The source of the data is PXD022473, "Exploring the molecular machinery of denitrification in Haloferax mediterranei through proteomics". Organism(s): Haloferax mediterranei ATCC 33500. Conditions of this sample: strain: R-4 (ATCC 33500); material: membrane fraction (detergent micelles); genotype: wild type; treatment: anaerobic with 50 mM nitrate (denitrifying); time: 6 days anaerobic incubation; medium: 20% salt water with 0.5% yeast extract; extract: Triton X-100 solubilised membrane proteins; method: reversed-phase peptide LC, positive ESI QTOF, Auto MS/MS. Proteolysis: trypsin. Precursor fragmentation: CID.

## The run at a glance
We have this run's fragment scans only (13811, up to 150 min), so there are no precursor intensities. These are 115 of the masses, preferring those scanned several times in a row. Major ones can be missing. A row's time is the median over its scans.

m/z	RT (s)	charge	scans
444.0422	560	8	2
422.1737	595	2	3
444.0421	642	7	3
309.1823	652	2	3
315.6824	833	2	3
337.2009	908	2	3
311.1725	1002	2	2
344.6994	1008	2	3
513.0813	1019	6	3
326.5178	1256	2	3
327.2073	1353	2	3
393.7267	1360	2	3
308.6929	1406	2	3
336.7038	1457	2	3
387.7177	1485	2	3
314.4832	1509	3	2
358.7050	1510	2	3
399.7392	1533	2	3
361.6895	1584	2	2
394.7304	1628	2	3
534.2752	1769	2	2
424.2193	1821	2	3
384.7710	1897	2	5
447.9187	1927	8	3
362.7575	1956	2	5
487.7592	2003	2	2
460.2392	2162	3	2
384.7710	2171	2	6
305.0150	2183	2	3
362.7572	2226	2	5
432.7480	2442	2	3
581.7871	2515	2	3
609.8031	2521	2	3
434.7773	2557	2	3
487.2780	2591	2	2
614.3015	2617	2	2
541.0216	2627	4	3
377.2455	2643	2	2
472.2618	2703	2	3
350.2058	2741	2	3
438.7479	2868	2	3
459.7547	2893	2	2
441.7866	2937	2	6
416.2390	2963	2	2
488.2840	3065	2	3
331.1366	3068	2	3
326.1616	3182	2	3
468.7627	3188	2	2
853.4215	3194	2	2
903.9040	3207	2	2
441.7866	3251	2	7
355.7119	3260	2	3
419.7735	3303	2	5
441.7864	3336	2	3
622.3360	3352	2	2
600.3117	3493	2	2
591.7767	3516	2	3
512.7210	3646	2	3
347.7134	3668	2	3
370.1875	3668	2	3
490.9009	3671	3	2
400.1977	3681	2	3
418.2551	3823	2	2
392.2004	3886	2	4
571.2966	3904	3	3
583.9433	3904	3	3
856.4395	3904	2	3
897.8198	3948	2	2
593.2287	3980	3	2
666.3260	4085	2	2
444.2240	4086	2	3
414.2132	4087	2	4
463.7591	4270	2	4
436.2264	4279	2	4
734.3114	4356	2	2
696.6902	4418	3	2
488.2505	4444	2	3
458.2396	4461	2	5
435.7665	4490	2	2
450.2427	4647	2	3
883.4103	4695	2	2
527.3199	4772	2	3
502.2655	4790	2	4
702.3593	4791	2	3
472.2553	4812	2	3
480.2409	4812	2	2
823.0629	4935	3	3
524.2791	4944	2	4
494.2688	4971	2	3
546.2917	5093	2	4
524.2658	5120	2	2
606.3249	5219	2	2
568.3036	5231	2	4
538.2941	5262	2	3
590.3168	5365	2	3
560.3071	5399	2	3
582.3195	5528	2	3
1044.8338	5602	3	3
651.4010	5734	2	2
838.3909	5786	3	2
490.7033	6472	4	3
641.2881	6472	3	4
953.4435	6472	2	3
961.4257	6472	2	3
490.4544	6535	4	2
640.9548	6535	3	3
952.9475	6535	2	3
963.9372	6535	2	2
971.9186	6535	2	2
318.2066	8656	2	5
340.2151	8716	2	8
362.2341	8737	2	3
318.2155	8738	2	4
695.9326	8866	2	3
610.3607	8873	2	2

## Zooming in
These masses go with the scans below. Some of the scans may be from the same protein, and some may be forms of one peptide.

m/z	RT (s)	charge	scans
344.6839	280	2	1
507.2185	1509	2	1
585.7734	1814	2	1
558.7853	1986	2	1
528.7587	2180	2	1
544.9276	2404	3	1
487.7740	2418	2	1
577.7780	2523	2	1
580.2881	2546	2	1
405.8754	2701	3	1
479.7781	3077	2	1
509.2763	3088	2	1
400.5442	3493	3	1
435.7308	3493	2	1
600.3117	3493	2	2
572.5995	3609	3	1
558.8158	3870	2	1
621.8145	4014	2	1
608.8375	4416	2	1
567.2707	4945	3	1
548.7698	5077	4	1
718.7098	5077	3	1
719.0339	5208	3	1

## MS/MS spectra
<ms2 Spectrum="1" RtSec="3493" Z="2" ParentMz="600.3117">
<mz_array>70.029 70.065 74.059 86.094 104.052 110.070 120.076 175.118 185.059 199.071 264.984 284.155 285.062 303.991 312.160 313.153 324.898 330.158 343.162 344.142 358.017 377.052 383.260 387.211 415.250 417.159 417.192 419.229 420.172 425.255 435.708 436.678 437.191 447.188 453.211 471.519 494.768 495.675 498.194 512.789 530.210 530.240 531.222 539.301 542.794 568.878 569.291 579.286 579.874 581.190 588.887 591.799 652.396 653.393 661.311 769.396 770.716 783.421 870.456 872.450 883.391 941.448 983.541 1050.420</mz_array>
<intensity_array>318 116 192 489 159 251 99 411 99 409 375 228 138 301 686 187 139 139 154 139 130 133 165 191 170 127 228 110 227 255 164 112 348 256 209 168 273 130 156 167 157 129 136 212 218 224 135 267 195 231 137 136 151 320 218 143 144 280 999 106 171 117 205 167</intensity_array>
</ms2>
Top hit: DTLSMLNIHR
ID confidence: 99%
From: Large ribosomal subunit protein uL30 (rpl30P, I3R7N8)
Assigned peaks: 74.059: immonium T, 86.094: immonium L/I, 104.052: immonium M, 110.070: immonium H, 175.118: y1, 199.071: b2-H2O, 312.160: b3-H2O, 330.158: b3, 417.192: b4, 425.255: y3, 539.301: y4, 542.794: y9++, 591.799: parent-NH3++, 652.396: y5, 661.311: b6, 783.421: y6, 870.456: y7, 983.541: y8

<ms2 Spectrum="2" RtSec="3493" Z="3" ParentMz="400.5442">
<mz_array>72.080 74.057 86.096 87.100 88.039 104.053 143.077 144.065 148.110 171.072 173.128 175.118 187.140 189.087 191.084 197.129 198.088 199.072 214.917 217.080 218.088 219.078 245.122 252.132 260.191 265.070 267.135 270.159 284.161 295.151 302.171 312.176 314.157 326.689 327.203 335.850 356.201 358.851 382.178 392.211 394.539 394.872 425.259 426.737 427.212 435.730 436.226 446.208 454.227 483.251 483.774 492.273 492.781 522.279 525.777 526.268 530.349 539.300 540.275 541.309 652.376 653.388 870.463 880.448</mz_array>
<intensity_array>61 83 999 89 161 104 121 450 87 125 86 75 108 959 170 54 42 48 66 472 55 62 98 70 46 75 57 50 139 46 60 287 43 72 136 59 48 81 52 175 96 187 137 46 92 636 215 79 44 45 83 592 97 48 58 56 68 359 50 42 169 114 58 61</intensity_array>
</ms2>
The same neutral mass as scan 1, in a different charge state and at about the same time. Recurring here: scan 1's y1, y3, y4 and y7.
Top hit: DTLSMLNIHR
ID confidence: 99%
From: Large ribosomal subunit protein uL30 (rpl30P, I3R7N8)
Assigned peaks: 86.096: immonium L/I, 87.100: immonium L/I iso1, 88.039: a1, 104.053: immonium M, 175.118: y1, 189.087: a2, 191.084: int(SM-CO), 199.072: b2-H2O, 217.080: b2, 219.078: int(SM), 270.159: y4++, 295.151: y2-NH3, 302.171: a3, 312.176: y2, 392.211: y6++, 394.539: parent-H2O+++, 394.872: parent-NH3+++, 425.259: y3, 427.212: y7-NH3++, 435.730: y7++, 492.273: y8++, 522.279: y4-NH3, 539.300: y4, 652.376: y5, 870.463: y7

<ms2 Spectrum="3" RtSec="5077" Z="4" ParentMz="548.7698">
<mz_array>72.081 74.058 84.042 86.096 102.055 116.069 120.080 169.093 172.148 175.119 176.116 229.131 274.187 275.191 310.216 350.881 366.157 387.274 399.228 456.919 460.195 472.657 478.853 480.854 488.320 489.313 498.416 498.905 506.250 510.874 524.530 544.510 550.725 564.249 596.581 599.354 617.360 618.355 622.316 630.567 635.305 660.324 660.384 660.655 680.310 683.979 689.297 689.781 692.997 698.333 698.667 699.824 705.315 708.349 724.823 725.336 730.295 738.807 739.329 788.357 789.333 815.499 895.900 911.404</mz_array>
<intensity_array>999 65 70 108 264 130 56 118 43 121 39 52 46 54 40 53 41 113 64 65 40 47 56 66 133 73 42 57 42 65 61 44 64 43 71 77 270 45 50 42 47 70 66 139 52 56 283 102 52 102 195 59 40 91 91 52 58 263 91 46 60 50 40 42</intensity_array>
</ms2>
Top hit: VNDFVAHGTPSVDVVETLVR with a calcium ion in place of two protons (+37.947 Da) (unlocalised)
ID confidence: 40%
Could also be: something unlisted (60%)
From: Large ribosomal subunit protein uL30 (rpl30P, I3R7N8), if the peptide is right
Assigned peaks: 72.081: immonium V, 86.096: immonium L/I, 102.055: immonium E, 120.080: immonium F, 175.119: y1, 274.187: y2, 387.274: y3, 488.320: y4, 544.510: parent-NH3++++, 599.354: y5-H2O, 617.360: y5, 660.324: y18+++, 660.655: y18+++ iso1, 689.297: b13++, 698.333: y19+++, 698.667: y19+++ iso1, 788.357: b15++, 815.499: y7

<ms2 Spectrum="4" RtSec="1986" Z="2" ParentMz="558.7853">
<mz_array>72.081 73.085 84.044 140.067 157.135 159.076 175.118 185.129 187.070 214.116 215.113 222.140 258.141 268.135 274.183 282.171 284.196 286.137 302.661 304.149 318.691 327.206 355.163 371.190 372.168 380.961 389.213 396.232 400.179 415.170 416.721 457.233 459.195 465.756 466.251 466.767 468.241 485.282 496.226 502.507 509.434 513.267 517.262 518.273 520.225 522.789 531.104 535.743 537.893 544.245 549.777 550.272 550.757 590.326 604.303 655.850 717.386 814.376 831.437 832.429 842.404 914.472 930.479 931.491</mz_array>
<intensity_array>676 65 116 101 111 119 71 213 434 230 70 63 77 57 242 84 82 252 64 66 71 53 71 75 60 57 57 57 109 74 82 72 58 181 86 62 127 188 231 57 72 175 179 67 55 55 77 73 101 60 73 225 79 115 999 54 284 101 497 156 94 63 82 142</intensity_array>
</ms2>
Top hit: GEVNISQDVR
ID confidence: 99%
From: Large ribosomal subunit protein uL30 (rpl30P, I3R7N8)
Assigned peaks: 72.081: immonium V, 73.085: immonium V iso1, 84.044: immonium E-H2O, 159.076: a2, 175.118: y1, 187.070: b2, 214.116: int(VN), 258.141: a3, 274.183: y2, 286.137: b3, 302.661: y5++, 389.213: y3, 400.179: b4, 457.233: y8-NH3++, 465.756: y8++, 513.267: b5, 549.777: parent-H2O++, 550.272: parent-NH3++, 604.303: y5, 717.386: y6, 831.437: y7

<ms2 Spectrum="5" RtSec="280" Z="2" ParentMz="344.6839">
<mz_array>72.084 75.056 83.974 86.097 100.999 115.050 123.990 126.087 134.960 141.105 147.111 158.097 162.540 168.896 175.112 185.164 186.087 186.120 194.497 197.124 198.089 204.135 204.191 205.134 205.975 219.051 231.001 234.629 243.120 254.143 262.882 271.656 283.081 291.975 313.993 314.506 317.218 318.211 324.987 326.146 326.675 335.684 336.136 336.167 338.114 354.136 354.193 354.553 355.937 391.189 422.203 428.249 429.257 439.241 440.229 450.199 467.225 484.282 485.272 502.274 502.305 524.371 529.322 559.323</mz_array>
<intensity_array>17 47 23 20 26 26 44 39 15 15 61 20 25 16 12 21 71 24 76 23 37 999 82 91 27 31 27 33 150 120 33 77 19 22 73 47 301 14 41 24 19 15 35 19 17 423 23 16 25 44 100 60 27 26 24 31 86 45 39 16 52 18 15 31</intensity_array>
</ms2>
Top hit: EGGQLGK
ID confidence: 95%
From: Large ribosomal subunit protein uL30 (rpl30P, I3R7N8)
Assigned peaks: 86.097: immonium L/I, 115.050: int(GG), 147.111: y1, 186.087: int(GQ), 204.135: y2, 271.656: y6-NH3++, 317.218: y3, 335.684: parent-H2O++, 336.167: parent-NH3++, 354.136: b4-H2O, 428.249: y4-NH3, 467.225: b5-H2O, 485.272: y5-NH3, 502.305: y5, 559.323: y6

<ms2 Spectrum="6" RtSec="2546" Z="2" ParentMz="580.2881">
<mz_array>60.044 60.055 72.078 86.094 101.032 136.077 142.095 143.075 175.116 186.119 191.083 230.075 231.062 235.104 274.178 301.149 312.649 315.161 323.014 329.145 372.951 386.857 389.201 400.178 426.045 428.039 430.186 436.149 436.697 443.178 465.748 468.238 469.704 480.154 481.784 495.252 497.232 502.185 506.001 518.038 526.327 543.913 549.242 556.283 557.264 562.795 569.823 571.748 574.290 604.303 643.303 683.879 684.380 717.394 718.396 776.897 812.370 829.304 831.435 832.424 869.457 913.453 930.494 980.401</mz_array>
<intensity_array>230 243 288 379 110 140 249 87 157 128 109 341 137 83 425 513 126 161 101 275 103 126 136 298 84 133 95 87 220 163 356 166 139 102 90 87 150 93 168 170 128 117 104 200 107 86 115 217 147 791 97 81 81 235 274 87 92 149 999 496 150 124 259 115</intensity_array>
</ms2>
Relative to scan 4, this peptide measures about 43.01 Da heavier. The peaks in common include that scan's y1, y5, y6, y7 and y8++. Shifted by that mass: that scan's b2 to 230.075, b3 to 329.145, b5 to 556.283.
Top hit: (+43.01)-GEVNISQDVR
ID confidence: 85%
Could also be: something unlisted (15%)
From: Large ribosomal subunit protein uL30 (rpl30P, I3R7N8)
Assigned peaks: 60.044: immonium S, 72.078: immonium V, 86.094: immonium L/I, 175.116: y1, 230.075: b2, 301.149: a3, 329.145: b3, 465.748: y8++, 556.283: b5, 604.303: y5, 643.303: b6, 717.394: y6, 831.435: y7, 930.494: y8

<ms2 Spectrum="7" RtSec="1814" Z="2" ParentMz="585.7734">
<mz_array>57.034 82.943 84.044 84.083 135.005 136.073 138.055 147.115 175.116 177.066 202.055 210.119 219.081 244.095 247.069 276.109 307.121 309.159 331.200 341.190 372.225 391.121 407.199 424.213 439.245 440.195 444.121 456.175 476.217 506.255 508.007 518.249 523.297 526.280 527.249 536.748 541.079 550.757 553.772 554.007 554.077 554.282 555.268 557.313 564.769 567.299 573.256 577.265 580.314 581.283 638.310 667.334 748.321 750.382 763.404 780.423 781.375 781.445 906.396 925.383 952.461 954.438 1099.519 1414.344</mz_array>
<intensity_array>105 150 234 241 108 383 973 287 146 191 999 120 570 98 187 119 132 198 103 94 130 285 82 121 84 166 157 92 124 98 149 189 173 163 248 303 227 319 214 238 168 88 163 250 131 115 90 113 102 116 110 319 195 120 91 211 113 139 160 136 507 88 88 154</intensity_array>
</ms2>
Top hit: AM(+15.99)GDLSGVNYK
ID confidence: 99%
From: Small ribosomal subunit protein uS12 (rps12, I3R1G7)
Assigned peaks: 136.073: immonium Y, 147.115: y1, 219.081: b2, 391.121: b4, 407.199: y3-NH3, 424.213: y3, 506.255: y4-NH3, 523.297: y4, 527.249: b6-CH4SO, 577.265: parent-NH3++, 580.314: y5, 667.334: y6, 763.404: y7-NH3, 780.423: y7, 952.461: y9, 1099.519: y10

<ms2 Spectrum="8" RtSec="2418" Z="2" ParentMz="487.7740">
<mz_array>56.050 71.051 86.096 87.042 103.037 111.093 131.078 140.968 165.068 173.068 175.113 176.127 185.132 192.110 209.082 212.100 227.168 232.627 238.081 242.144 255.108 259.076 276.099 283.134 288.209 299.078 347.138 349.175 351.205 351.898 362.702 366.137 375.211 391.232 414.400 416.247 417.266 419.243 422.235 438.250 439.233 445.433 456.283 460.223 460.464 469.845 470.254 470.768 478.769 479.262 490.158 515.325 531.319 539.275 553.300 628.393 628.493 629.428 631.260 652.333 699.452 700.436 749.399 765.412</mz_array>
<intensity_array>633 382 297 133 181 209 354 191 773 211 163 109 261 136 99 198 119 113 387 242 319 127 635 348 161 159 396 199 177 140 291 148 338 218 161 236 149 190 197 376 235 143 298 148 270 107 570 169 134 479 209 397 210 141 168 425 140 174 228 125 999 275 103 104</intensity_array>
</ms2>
Top hit: M(+15.99)QAIVQLR
ID confidence: 85%
Could also be: something unlisted (15%)
From: Large ribosomal subunit protein uL30 (rpl30P, I3R7N8)
Assigned peaks: 86.096: immonium L/I, 212.100: b2-CH4SO, 259.076: b2-NH3, 276.099: b2, 347.138: b3, 460.223: b4, 478.769: parent-H2O++, 479.262: parent-NH3++, 515.325: y4, 699.452: y6

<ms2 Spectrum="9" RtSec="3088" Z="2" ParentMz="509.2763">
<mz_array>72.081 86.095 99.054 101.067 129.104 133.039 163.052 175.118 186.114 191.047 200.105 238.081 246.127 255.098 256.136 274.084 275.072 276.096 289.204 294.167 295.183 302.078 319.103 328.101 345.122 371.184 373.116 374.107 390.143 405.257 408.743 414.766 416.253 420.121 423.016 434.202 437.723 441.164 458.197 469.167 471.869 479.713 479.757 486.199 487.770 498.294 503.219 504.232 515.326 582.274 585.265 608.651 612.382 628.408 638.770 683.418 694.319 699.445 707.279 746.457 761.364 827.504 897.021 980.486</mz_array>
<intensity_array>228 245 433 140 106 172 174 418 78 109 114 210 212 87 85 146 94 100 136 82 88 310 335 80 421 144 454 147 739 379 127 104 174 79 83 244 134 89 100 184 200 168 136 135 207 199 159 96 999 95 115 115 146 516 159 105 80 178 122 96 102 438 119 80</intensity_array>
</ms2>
Against scan 8, the neutral mass is about 43.00 Da heavier. The peaks in common include scan 8's y4 and y6. Moved by the same mass: that scan's b2 to 319.103, b3 to 390.143, b4 to 503.219.
Top hit: (+43.01)-M(+15.99)QAIVQLR
ID confidence: 90%
From: Large ribosomal subunit protein uL30 (rpl30P, I3R7N8)
Assigned peaks: 72.081: immonium V, 86.095: immonium L/I, 163.052: a1, 175.118: y1, 191.047: b1, 302.078: b2-NH3, 319.103: b2, 373.116: b3-NH3, 390.143: b3, 486.199: b4-NH3, 503.219: b4, 515.326: y4, 585.265: b5-NH3, 628.408: y5, 699.445: y6, 827.504: y7

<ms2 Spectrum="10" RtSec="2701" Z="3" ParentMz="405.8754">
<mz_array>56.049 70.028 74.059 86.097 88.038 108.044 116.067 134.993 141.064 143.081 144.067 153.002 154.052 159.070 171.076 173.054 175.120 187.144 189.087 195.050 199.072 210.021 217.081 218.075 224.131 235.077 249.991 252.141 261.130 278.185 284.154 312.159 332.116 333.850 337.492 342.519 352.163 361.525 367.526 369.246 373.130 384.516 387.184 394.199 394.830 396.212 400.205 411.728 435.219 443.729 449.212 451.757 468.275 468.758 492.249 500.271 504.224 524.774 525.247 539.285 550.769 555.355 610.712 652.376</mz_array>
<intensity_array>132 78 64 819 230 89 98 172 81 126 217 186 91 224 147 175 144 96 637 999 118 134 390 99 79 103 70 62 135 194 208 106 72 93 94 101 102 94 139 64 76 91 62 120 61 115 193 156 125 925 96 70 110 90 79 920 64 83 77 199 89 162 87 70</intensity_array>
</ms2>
Relative to scan 2, this peptide measures about 15.99 Da heavier. Shared peaks include scan 2's b2, y1 and y5. Shifted by that mass, divided by the ion's charge: scan 2's y7++ to 443.729, y8++ to 500.271.
Top hit: DTLSM(+15.99)LNIHR
ID confidence: 85%
Could also be: something unlisted (15%)
From: Large ribosomal subunit protein uL30 (rpl30P, I3R7N8)
Assigned peaks: 74.059: immonium T, 86.097: immonium L/I, 88.038: a1, 175.120: y1, 189.087: a2, 199.072: b2-H2O, 217.081: b2, 312.159: b3-H2O, 333.850: y8+++, 400.205: parent-NH3+++, 411.728: y7-CH4SO++, 435.219: y7-NH3++, 443.729: y7++, 468.275: y8-CH4SO++, 500.271: y8++, 652.376: y5

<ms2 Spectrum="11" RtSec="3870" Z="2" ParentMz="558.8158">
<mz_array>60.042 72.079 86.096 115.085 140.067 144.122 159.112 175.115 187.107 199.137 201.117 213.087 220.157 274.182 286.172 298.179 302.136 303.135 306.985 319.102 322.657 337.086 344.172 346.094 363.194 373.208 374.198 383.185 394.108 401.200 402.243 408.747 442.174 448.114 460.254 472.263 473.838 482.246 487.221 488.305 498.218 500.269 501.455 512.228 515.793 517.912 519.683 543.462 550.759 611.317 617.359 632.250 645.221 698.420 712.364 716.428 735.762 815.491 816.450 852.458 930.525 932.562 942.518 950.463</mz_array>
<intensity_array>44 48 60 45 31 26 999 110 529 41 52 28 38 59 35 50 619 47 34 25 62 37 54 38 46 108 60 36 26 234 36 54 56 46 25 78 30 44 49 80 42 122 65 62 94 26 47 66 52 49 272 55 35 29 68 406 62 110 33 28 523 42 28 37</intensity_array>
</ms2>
Top hit: SVDVVETLVR
ID confidence: 99%
From: Large ribosomal subunit protein uL30 (rpl30P, I3R7N8)
Assigned peaks: 72.079: immonium V, 86.096: immonium L/I, 159.112: a2, 187.107: b2, 302.136: b3, 373.208: a4, 401.200: b4, 500.269: b5, 617.359: y5, 698.420: y6-H2O, 716.428: y6, 815.491: y7, 930.525: y8, 942.518: b9

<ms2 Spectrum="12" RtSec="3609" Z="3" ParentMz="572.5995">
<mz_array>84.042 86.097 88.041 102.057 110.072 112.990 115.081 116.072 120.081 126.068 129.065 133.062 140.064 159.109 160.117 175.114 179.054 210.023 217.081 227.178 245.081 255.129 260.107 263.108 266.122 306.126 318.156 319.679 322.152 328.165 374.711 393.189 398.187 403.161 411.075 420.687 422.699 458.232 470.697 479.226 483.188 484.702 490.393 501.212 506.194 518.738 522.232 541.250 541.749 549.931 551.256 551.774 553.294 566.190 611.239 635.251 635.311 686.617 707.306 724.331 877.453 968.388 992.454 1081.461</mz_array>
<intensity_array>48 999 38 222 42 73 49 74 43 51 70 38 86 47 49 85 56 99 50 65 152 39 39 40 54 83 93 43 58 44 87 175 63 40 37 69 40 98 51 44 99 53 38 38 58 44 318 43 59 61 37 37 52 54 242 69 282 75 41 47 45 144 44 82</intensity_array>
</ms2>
Top hit: HDTEQIDELLEAM(+15.99)R
ID confidence: 99%
From: Large ribosomal subunit protein uL30 (rpl30P, I3R7N8)
Assigned peaks: 86.097: immonium L/I, 110.072: immonium H, 217.081: int(DT), 306.126: b5++, 322.152: y2, 374.711: y6++, 393.189: y3, 458.232: y4-CH4SO, 483.188: b4, 484.702: b8++, 522.232: y4, 541.250: b9++, 611.239: b5, 635.311: y5, 707.306: b6-NH3, 724.331: b6, 877.453: y7, 968.388: b8, 992.454: y8, 1081.461: b9

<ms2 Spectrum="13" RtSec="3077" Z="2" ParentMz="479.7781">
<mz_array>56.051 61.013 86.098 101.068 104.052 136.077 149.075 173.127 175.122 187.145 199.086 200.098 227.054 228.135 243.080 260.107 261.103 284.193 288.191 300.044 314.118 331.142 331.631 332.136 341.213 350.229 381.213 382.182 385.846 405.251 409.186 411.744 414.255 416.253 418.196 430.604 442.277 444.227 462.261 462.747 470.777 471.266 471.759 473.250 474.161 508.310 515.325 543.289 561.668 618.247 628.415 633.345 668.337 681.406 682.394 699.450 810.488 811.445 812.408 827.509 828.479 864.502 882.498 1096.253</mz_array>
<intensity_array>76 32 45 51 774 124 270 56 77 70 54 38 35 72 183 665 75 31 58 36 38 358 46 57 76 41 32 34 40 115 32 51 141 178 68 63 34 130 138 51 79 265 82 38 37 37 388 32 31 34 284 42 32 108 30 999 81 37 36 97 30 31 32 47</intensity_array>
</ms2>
Against scan 8, this peptide measures about 15.99 Da lighter. Recurring here: that scan's y4 and y6. Shifted by that mass: that scan's b2 to 260.107, b3 to 331.142, b4 to 444.227.
Top hit: MQAIVQLR
ID confidence: 99%
From: Large ribosomal subunit protein uL30 (rpl30P, I3R7N8)
Assigned peaks: 86.098: immonium L/I, 104.052: immonium M, 175.122: y1, 228.135: int(VQ), 243.080: b2-NH3, 260.107: b2, 314.118: b3-NH3, 331.142: b3, 350.229: y6++, 414.255: y7++, 444.227: b4, 470.777: parent-H2O++, 471.266: parent-NH3++, 515.325: y4, 543.289: b5, 628.415: y5, 699.450: y6, 810.488: y7-NH3, 827.509: y7

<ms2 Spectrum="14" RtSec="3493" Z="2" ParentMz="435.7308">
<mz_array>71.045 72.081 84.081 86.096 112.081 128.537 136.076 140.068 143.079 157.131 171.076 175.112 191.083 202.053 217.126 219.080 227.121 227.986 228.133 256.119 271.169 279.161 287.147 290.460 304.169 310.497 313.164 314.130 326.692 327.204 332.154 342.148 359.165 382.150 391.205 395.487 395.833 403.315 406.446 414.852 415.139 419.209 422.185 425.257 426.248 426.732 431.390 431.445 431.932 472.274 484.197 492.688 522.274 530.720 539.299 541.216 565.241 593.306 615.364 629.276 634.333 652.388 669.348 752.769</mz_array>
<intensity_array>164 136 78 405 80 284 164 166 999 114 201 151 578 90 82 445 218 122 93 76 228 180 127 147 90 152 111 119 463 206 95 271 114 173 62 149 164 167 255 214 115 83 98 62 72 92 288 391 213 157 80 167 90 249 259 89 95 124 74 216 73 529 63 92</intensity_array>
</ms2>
Compared with scan 1, the neutral mass is about 329.16 Da lighter. Shared peaks include scan 1's y3, y4 and y5. Shifted by that mass: scan 1's b6 to 332.154 (b3 here).
Top hit: SMLNIHR
ID confidence: 90%
From: Large ribosomal subunit protein uL30 (rpl30P, I3R7N8)
Assigned peaks: 86.096: immonium L/I, 191.083: a2, 219.080: b2, 304.169: a3, 326.692: y5++, 332.154: b3, 425.257: y3, 426.732: parent-H2O++, 522.274: y4-NH3, 539.299: y4, 652.388: y5

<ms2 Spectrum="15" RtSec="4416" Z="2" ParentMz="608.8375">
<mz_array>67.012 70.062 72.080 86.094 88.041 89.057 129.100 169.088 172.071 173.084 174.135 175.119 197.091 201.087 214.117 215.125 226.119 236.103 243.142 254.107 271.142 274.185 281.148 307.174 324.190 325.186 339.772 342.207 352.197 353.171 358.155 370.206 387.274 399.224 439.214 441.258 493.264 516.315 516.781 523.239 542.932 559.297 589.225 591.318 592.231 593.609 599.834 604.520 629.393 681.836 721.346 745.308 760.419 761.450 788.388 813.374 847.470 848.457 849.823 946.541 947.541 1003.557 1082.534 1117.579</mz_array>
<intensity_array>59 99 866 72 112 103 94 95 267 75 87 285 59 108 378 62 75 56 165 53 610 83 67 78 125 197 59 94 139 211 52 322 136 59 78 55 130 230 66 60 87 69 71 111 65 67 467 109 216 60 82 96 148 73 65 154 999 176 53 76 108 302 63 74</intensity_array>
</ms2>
Top hit: VNGVSMIELVR
ID confidence: 99%
From: Small ribosomal subunit protein uS12 (rps12, I3R1G7)
Assigned peaks: 72.080: immonium V, 86.094: immonium L/I, 172.071: int(NG), 175.119: y1, 197.091: b2-NH3, 214.117: b2, 243.142: a3, 271.142: b3, 274.185: y2, 352.197: b4-H2O, 370.206: b4, 387.274: y3, 516.315: y4, 559.297: y10++, 599.834: parent-H2O++, 629.393: y5, 813.374: b8-NH3, 847.470: y7, 946.541: y8, 1003.557: y9

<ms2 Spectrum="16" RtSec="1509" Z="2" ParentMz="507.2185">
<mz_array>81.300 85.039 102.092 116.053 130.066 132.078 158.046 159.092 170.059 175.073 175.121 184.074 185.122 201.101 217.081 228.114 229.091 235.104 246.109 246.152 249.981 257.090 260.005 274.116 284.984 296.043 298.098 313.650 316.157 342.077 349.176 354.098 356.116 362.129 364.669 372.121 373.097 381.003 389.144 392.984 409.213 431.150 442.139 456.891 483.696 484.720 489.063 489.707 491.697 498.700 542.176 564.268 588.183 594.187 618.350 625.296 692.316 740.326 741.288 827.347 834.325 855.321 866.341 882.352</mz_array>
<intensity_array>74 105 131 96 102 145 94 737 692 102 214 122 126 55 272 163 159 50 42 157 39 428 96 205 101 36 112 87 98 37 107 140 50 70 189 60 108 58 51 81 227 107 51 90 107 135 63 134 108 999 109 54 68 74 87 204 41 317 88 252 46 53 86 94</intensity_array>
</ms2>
Top hit: WSDSEYAR
ID confidence: 99%
From: Small ribosomal subunit protein uS12 (rps12, I3R1G7)
Assigned peaks: 159.092: immonium W, 175.121: y1, 246.152: y2, 274.116: b2, 389.144: b3, 409.213: y3, 498.700: parent-NH3++, 625.296: y5, 740.326: y6, 827.347: y7

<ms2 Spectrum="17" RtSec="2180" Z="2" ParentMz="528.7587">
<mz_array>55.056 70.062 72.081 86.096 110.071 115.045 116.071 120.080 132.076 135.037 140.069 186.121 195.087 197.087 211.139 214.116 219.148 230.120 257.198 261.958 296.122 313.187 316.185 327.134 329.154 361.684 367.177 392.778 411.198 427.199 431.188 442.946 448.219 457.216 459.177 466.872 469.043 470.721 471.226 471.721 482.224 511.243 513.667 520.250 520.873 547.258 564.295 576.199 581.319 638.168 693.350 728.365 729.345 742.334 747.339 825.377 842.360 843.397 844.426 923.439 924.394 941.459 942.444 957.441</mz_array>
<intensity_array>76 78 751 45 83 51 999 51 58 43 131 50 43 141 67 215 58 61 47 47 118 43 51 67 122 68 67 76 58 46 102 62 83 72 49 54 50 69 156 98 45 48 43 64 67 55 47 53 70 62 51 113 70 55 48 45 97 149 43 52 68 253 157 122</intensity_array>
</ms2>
Top hit: VNDFVAHGTP
ID confidence: 98%
From: Large ribosomal subunit protein uL30 (rpl30P, I3R7N8)
Assigned peaks: 70.062: immonium P, 72.081: immonium V, 110.071: immonium H, 116.071: y1, 120.080: immonium F, 186.121: a2, 195.087: int(HG), 214.116: b2, 411.198: y4, 471.226: b9++, 520.250: parent-NH3++, 728.365: y7, 825.377: y8-H2O, 843.397: y8, 923.439: b9-H2O, 941.459: b9, 957.441: y9

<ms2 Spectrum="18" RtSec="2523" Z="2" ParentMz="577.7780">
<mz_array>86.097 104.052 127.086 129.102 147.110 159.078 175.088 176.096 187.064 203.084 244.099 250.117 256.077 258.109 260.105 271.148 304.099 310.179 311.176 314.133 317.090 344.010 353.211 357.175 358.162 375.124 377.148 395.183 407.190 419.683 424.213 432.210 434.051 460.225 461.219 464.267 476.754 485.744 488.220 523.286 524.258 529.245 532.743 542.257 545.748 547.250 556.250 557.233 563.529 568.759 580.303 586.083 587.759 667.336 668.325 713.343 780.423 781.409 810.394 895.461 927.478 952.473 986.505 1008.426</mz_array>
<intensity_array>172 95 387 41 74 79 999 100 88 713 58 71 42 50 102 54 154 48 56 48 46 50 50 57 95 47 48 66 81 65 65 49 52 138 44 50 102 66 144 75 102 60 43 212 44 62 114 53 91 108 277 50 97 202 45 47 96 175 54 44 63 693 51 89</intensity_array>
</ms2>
Compared with scan 7, the neutral mass is about 15.99 Da lighter. Recurring here: that scan's y1, y3, y4, y5, y6, y7 and y9. Shifted by that mass: scan 7's b2 to 203.084.
Top hit: AMGDLSGVNYK
ID confidence: 99%
From: Small ribosomal subunit protein uS12 (rps12, I3R1G7)
Assigned peaks: 86.097: immonium L/I, 104.052: immonium M, 129.102: y1-H2O, 147.110: y1, 175.088: a2, 203.084: b2, 260.105: b3, 310.179: y2, 407.190: y3-NH3, 424.213: y3, 488.220: b5, 523.286: y4, 542.257: y10++, 557.233: b6-H2O, 580.303: y5, 667.336: y6, 780.423: y7, 895.461: y8, 952.473: y9, 1008.426: b10

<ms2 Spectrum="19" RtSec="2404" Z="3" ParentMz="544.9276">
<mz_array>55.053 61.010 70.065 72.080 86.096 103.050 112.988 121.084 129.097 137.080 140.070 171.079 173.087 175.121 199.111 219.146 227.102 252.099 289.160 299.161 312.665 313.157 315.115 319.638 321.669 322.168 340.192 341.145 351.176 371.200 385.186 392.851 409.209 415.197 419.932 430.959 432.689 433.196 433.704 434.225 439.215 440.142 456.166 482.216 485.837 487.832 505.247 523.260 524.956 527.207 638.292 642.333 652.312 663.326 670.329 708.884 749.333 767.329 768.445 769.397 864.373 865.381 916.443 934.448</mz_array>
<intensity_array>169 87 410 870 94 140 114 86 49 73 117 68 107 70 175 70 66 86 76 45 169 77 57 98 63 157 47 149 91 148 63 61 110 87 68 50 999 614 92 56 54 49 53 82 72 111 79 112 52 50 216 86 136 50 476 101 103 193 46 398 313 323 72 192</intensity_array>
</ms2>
Top hit: VNHATFVPENDAYR
ID confidence: 99%
From: Large ribosomal subunit protein uL30 (rpl30P, I3R7N8)
Assigned peaks: 70.065: immonium P, 72.080: immonium V, 175.121: y1, 227.102: int(PE), 341.145: int(PEN), 351.176: b3, 505.247: b5-H2O, 523.260: b5, 527.207: int(PENDA), 638.292: y5, 642.333: a6, 652.312: b6-H2O, 670.329: b6, 767.329: y6, 769.397: b7

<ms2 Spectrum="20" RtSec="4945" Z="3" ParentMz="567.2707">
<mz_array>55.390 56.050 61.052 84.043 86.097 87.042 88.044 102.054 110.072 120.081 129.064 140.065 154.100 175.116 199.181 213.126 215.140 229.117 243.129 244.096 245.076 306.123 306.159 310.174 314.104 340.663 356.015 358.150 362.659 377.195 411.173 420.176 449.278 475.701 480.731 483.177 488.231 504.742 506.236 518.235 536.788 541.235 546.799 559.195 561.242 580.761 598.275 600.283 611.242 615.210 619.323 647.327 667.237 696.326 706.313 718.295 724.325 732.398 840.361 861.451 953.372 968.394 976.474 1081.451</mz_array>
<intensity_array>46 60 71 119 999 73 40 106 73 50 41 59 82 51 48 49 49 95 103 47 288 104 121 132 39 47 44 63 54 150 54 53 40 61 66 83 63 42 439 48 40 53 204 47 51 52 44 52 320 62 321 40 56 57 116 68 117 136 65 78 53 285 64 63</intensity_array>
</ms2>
Against scan 12, the neutral mass is about 15.99 Da lighter. Recurring here: that scan's b4, b5, b5++, b6 and b8. Moved by the same mass: scan 12's y2 to 306.159, y3 to 377.195, y4 to 506.236, y5 to 619.323, y7 to 861.451.
Top hit: HDTEQIDELLEAMR
ID confidence: 99%
From: Large ribosomal subunit protein uL30 (rpl30P, I3R7N8)
Assigned peaks: 84.043: immonium E-H2O, 86.097: immonium L/I, 102.054: immonium E, 110.072: immonium H, 175.116: y1, 229.117: int(ID), 245.076: int(DE), 306.123: b5++, 306.159: y2, 377.195: y3, 411.173: b7-H2O++, 420.176: b7++, 475.701: b8-H2O++, 483.177: b4, 488.231: y4-H2O, 506.236: y4, 541.235: b9++, 611.242: b5, 619.323: y5, 696.326: a6, 706.313: b6-H2O, 724.325: b6, 732.398: y6, 861.451: y7, 968.394: b8, 976.474: y8

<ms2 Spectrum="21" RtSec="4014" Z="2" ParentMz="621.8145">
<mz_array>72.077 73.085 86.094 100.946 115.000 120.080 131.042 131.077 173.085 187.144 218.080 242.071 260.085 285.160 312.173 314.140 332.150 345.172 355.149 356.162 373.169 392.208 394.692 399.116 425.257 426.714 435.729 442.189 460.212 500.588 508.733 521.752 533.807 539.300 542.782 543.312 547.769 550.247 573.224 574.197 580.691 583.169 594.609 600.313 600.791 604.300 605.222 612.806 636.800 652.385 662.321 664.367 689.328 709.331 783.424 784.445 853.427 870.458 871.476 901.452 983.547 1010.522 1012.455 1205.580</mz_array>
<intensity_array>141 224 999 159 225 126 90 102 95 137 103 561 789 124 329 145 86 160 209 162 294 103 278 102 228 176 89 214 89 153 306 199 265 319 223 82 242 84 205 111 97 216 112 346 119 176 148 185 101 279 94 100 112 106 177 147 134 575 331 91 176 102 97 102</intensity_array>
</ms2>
Relative to scan 2, the neutral mass is about 43.00 Da heavier. Recurring here: scan 2's y2, y3, y4, y5, y7 and y7++. Shifted by that mass: that scan's b2 to 260.085.
Top hit: (+43.01)-DTLSMLNIHR
ID confidence: 90%
From: Large ribosomal subunit protein uL30 (rpl30P, I3R7N8)
Assigned peaks: 86.094: immonium L/I, 131.042: a1, 242.071: b2-H2O, 260.085: b2, 312.173: y2, 345.172: a3, 373.169: b3, 425.257: y3, 435.729: y7++, 442.189: b4-H2O, 539.300: y4, 573.224: b5-H2O, 612.806: parent-H2O++, 652.385: y5, 783.424: y6, 853.427: y7-NH3, 870.458: y7, 983.547: y8

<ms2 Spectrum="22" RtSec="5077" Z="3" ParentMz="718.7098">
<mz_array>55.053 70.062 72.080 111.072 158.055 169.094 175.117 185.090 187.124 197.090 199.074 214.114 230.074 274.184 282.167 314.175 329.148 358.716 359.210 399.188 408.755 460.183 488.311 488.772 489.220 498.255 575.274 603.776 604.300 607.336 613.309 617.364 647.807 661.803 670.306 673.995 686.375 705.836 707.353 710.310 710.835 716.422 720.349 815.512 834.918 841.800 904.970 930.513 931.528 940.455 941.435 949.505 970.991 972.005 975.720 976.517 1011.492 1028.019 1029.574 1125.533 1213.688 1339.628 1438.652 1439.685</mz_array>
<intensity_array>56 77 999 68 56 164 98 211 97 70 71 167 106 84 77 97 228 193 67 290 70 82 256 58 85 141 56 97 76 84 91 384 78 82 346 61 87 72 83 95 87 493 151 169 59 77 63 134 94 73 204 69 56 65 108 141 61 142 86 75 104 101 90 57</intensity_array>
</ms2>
Compared with scan 11, the neutral mass is about 1037.49 Da heavier. Recurring here: that scan's y5, y6 and y8. Shifted by that mass: scan 11's b3 to 1339.628 (b13 here).
Top hit: VNDFVAHGTPSVDVVETLVR
ID confidence: 99%
From: Large ribosomal subunit protein uL30 (rpl30P, I3R7N8)
Assigned peaks: 70.062: immonium P, 72.080: immonium V, 175.117: y1, 185.090: int(PS), 197.090: b2-NH3, 214.114: b2, 230.074: int(ND), 274.184: y2, 329.148: b3, 358.716: y6++, 488.311: y4, 575.274: b5, 604.300: b12-NH3++, 607.336: y11++, 617.364: y5, 661.803: b13-NH3++, 670.306: b13++, 686.375: y13++, 710.835: b14-H2O++, 716.422: y6, 815.512: y7, 904.970: y17-NH3++, 930.513: y8, 941.435: b9, 970.991: y18++, 1028.019: y19++, 1029.574: y9, 1125.533: b11, 1213.688: y11, 1339.628: b13, 1438.652: b14

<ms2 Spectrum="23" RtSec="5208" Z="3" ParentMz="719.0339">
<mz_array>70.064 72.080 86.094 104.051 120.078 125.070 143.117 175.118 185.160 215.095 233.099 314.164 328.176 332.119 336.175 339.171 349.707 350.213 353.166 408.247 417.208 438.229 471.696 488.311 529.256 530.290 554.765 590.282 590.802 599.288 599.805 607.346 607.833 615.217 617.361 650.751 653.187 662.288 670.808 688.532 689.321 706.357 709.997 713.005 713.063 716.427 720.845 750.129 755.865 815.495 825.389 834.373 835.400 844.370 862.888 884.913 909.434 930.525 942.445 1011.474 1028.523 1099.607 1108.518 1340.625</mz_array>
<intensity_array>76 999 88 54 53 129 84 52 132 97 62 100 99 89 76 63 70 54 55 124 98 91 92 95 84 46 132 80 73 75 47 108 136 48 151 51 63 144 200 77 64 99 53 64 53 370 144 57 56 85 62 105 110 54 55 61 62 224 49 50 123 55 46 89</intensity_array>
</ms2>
Compared with scan 22, the neutral mass is about 0.97 Da heavier. Shared peaks include that scan's y1, y4, y5, y6, y7, y8 and y11++. Shifted by that mass, divided by the ion's charge: that scan's b13 to 1340.625, b13++ to 670.808, y19++ to 1028.523.
Top hit: VN(+0.98)DFVAHGTPSVDVVETLVR
ID confidence: 80%
Could also be: something unlisted (20%)
From: Large ribosomal subunit protein uL30 (rpl30P, I3R7N8), if the peptide is right
Assigned peaks: 70.064: immonium P, 72.080: immonium V, 86.094: immonium L/I, 175.118: y1, 349.707: y6-H2O++, 408.247: y7++, 488.311: y4, 554.765: b11-H2O++, 607.346: y11++, 617.361: y5, 662.288: b13-NH3++, 670.808: b13++, 716.427: y6, 815.495: y7, 825.389: b16-H2O++, 884.913: b17++, 930.525: y8, 942.445: b9, 1028.523: y19++, 1099.607: y10-NH3, 1108.518: b11-H2O, 1340.625: b13

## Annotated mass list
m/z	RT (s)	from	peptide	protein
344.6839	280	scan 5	EGGQLGK	rpl30P
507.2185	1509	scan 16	WSDSEYAR	rps12
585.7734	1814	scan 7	AM(+15.99)GDLSGVNYK	rps12
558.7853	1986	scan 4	GEVNISQDVR	rpl30P
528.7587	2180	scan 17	VNDFVAHGTP	rpl30P
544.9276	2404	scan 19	VNHATFVPENDAYR	rpl30P
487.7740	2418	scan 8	M(+15.99)QAIVQLR	rpl30P
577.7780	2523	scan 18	AMGDLSGVNYK	rps12
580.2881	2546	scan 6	(+43.01)-GEVNISQDVR	rpl30P
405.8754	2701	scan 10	DTLSM(+15.99)LNIHR	rpl30P
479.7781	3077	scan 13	MQAIVQLR	rpl30P
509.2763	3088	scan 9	(+43.01)-M(+15.99)QAIVQLR	rpl30P
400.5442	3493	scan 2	DTLSMLNIHR	rpl30P
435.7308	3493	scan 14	SMLNIHR	rpl30P
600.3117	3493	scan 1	DTLSMLNIHR	rpl30P
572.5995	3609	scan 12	HDTEQIDELLEAM(+15.99)R	rpl30P
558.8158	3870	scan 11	SVDVVETLVR	rpl30P
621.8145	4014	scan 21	(+43.01)-DTLSMLNIHR	rpl30P
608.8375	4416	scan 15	VNGVSMIELVR	rps12
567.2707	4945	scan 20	HDTEQIDELLEAMR	rpl30P
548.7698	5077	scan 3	VNDFVAHGTPSVDVVETLVR + a calcium ion in place of two protons (+37.947 Da) (site open) (only a guess)	rpl30P, if the peptide is right
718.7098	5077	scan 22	VNDFVAHGTPSVDVVETLVR	rpl30P
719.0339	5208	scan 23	VN(+0.98)DFVAHGTPSVDVVETLVR (uncertain)	rpl30P, if the peptide is right

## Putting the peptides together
- Scans 1, 2, 4, 5, 6, 8, 9, 10, 11, 12, 13, 14, 17, 19, 20, 21 and 22: 10 peptides of Large ribosomal subunit protein uL30 (rpl30P, I3R7N8). These scans cover residues 1-42, 48-67 and 134-154 of its 154 residues. Scans 3 and 23 may belong here too.
- Scans 7, 15, 16 and 18: 3 peptides of Small ribosomal subunit protein uS12 (rps12, I3R1G7). These scans cover residues 20-27, 110-120 and 124-134 of its 142 residues.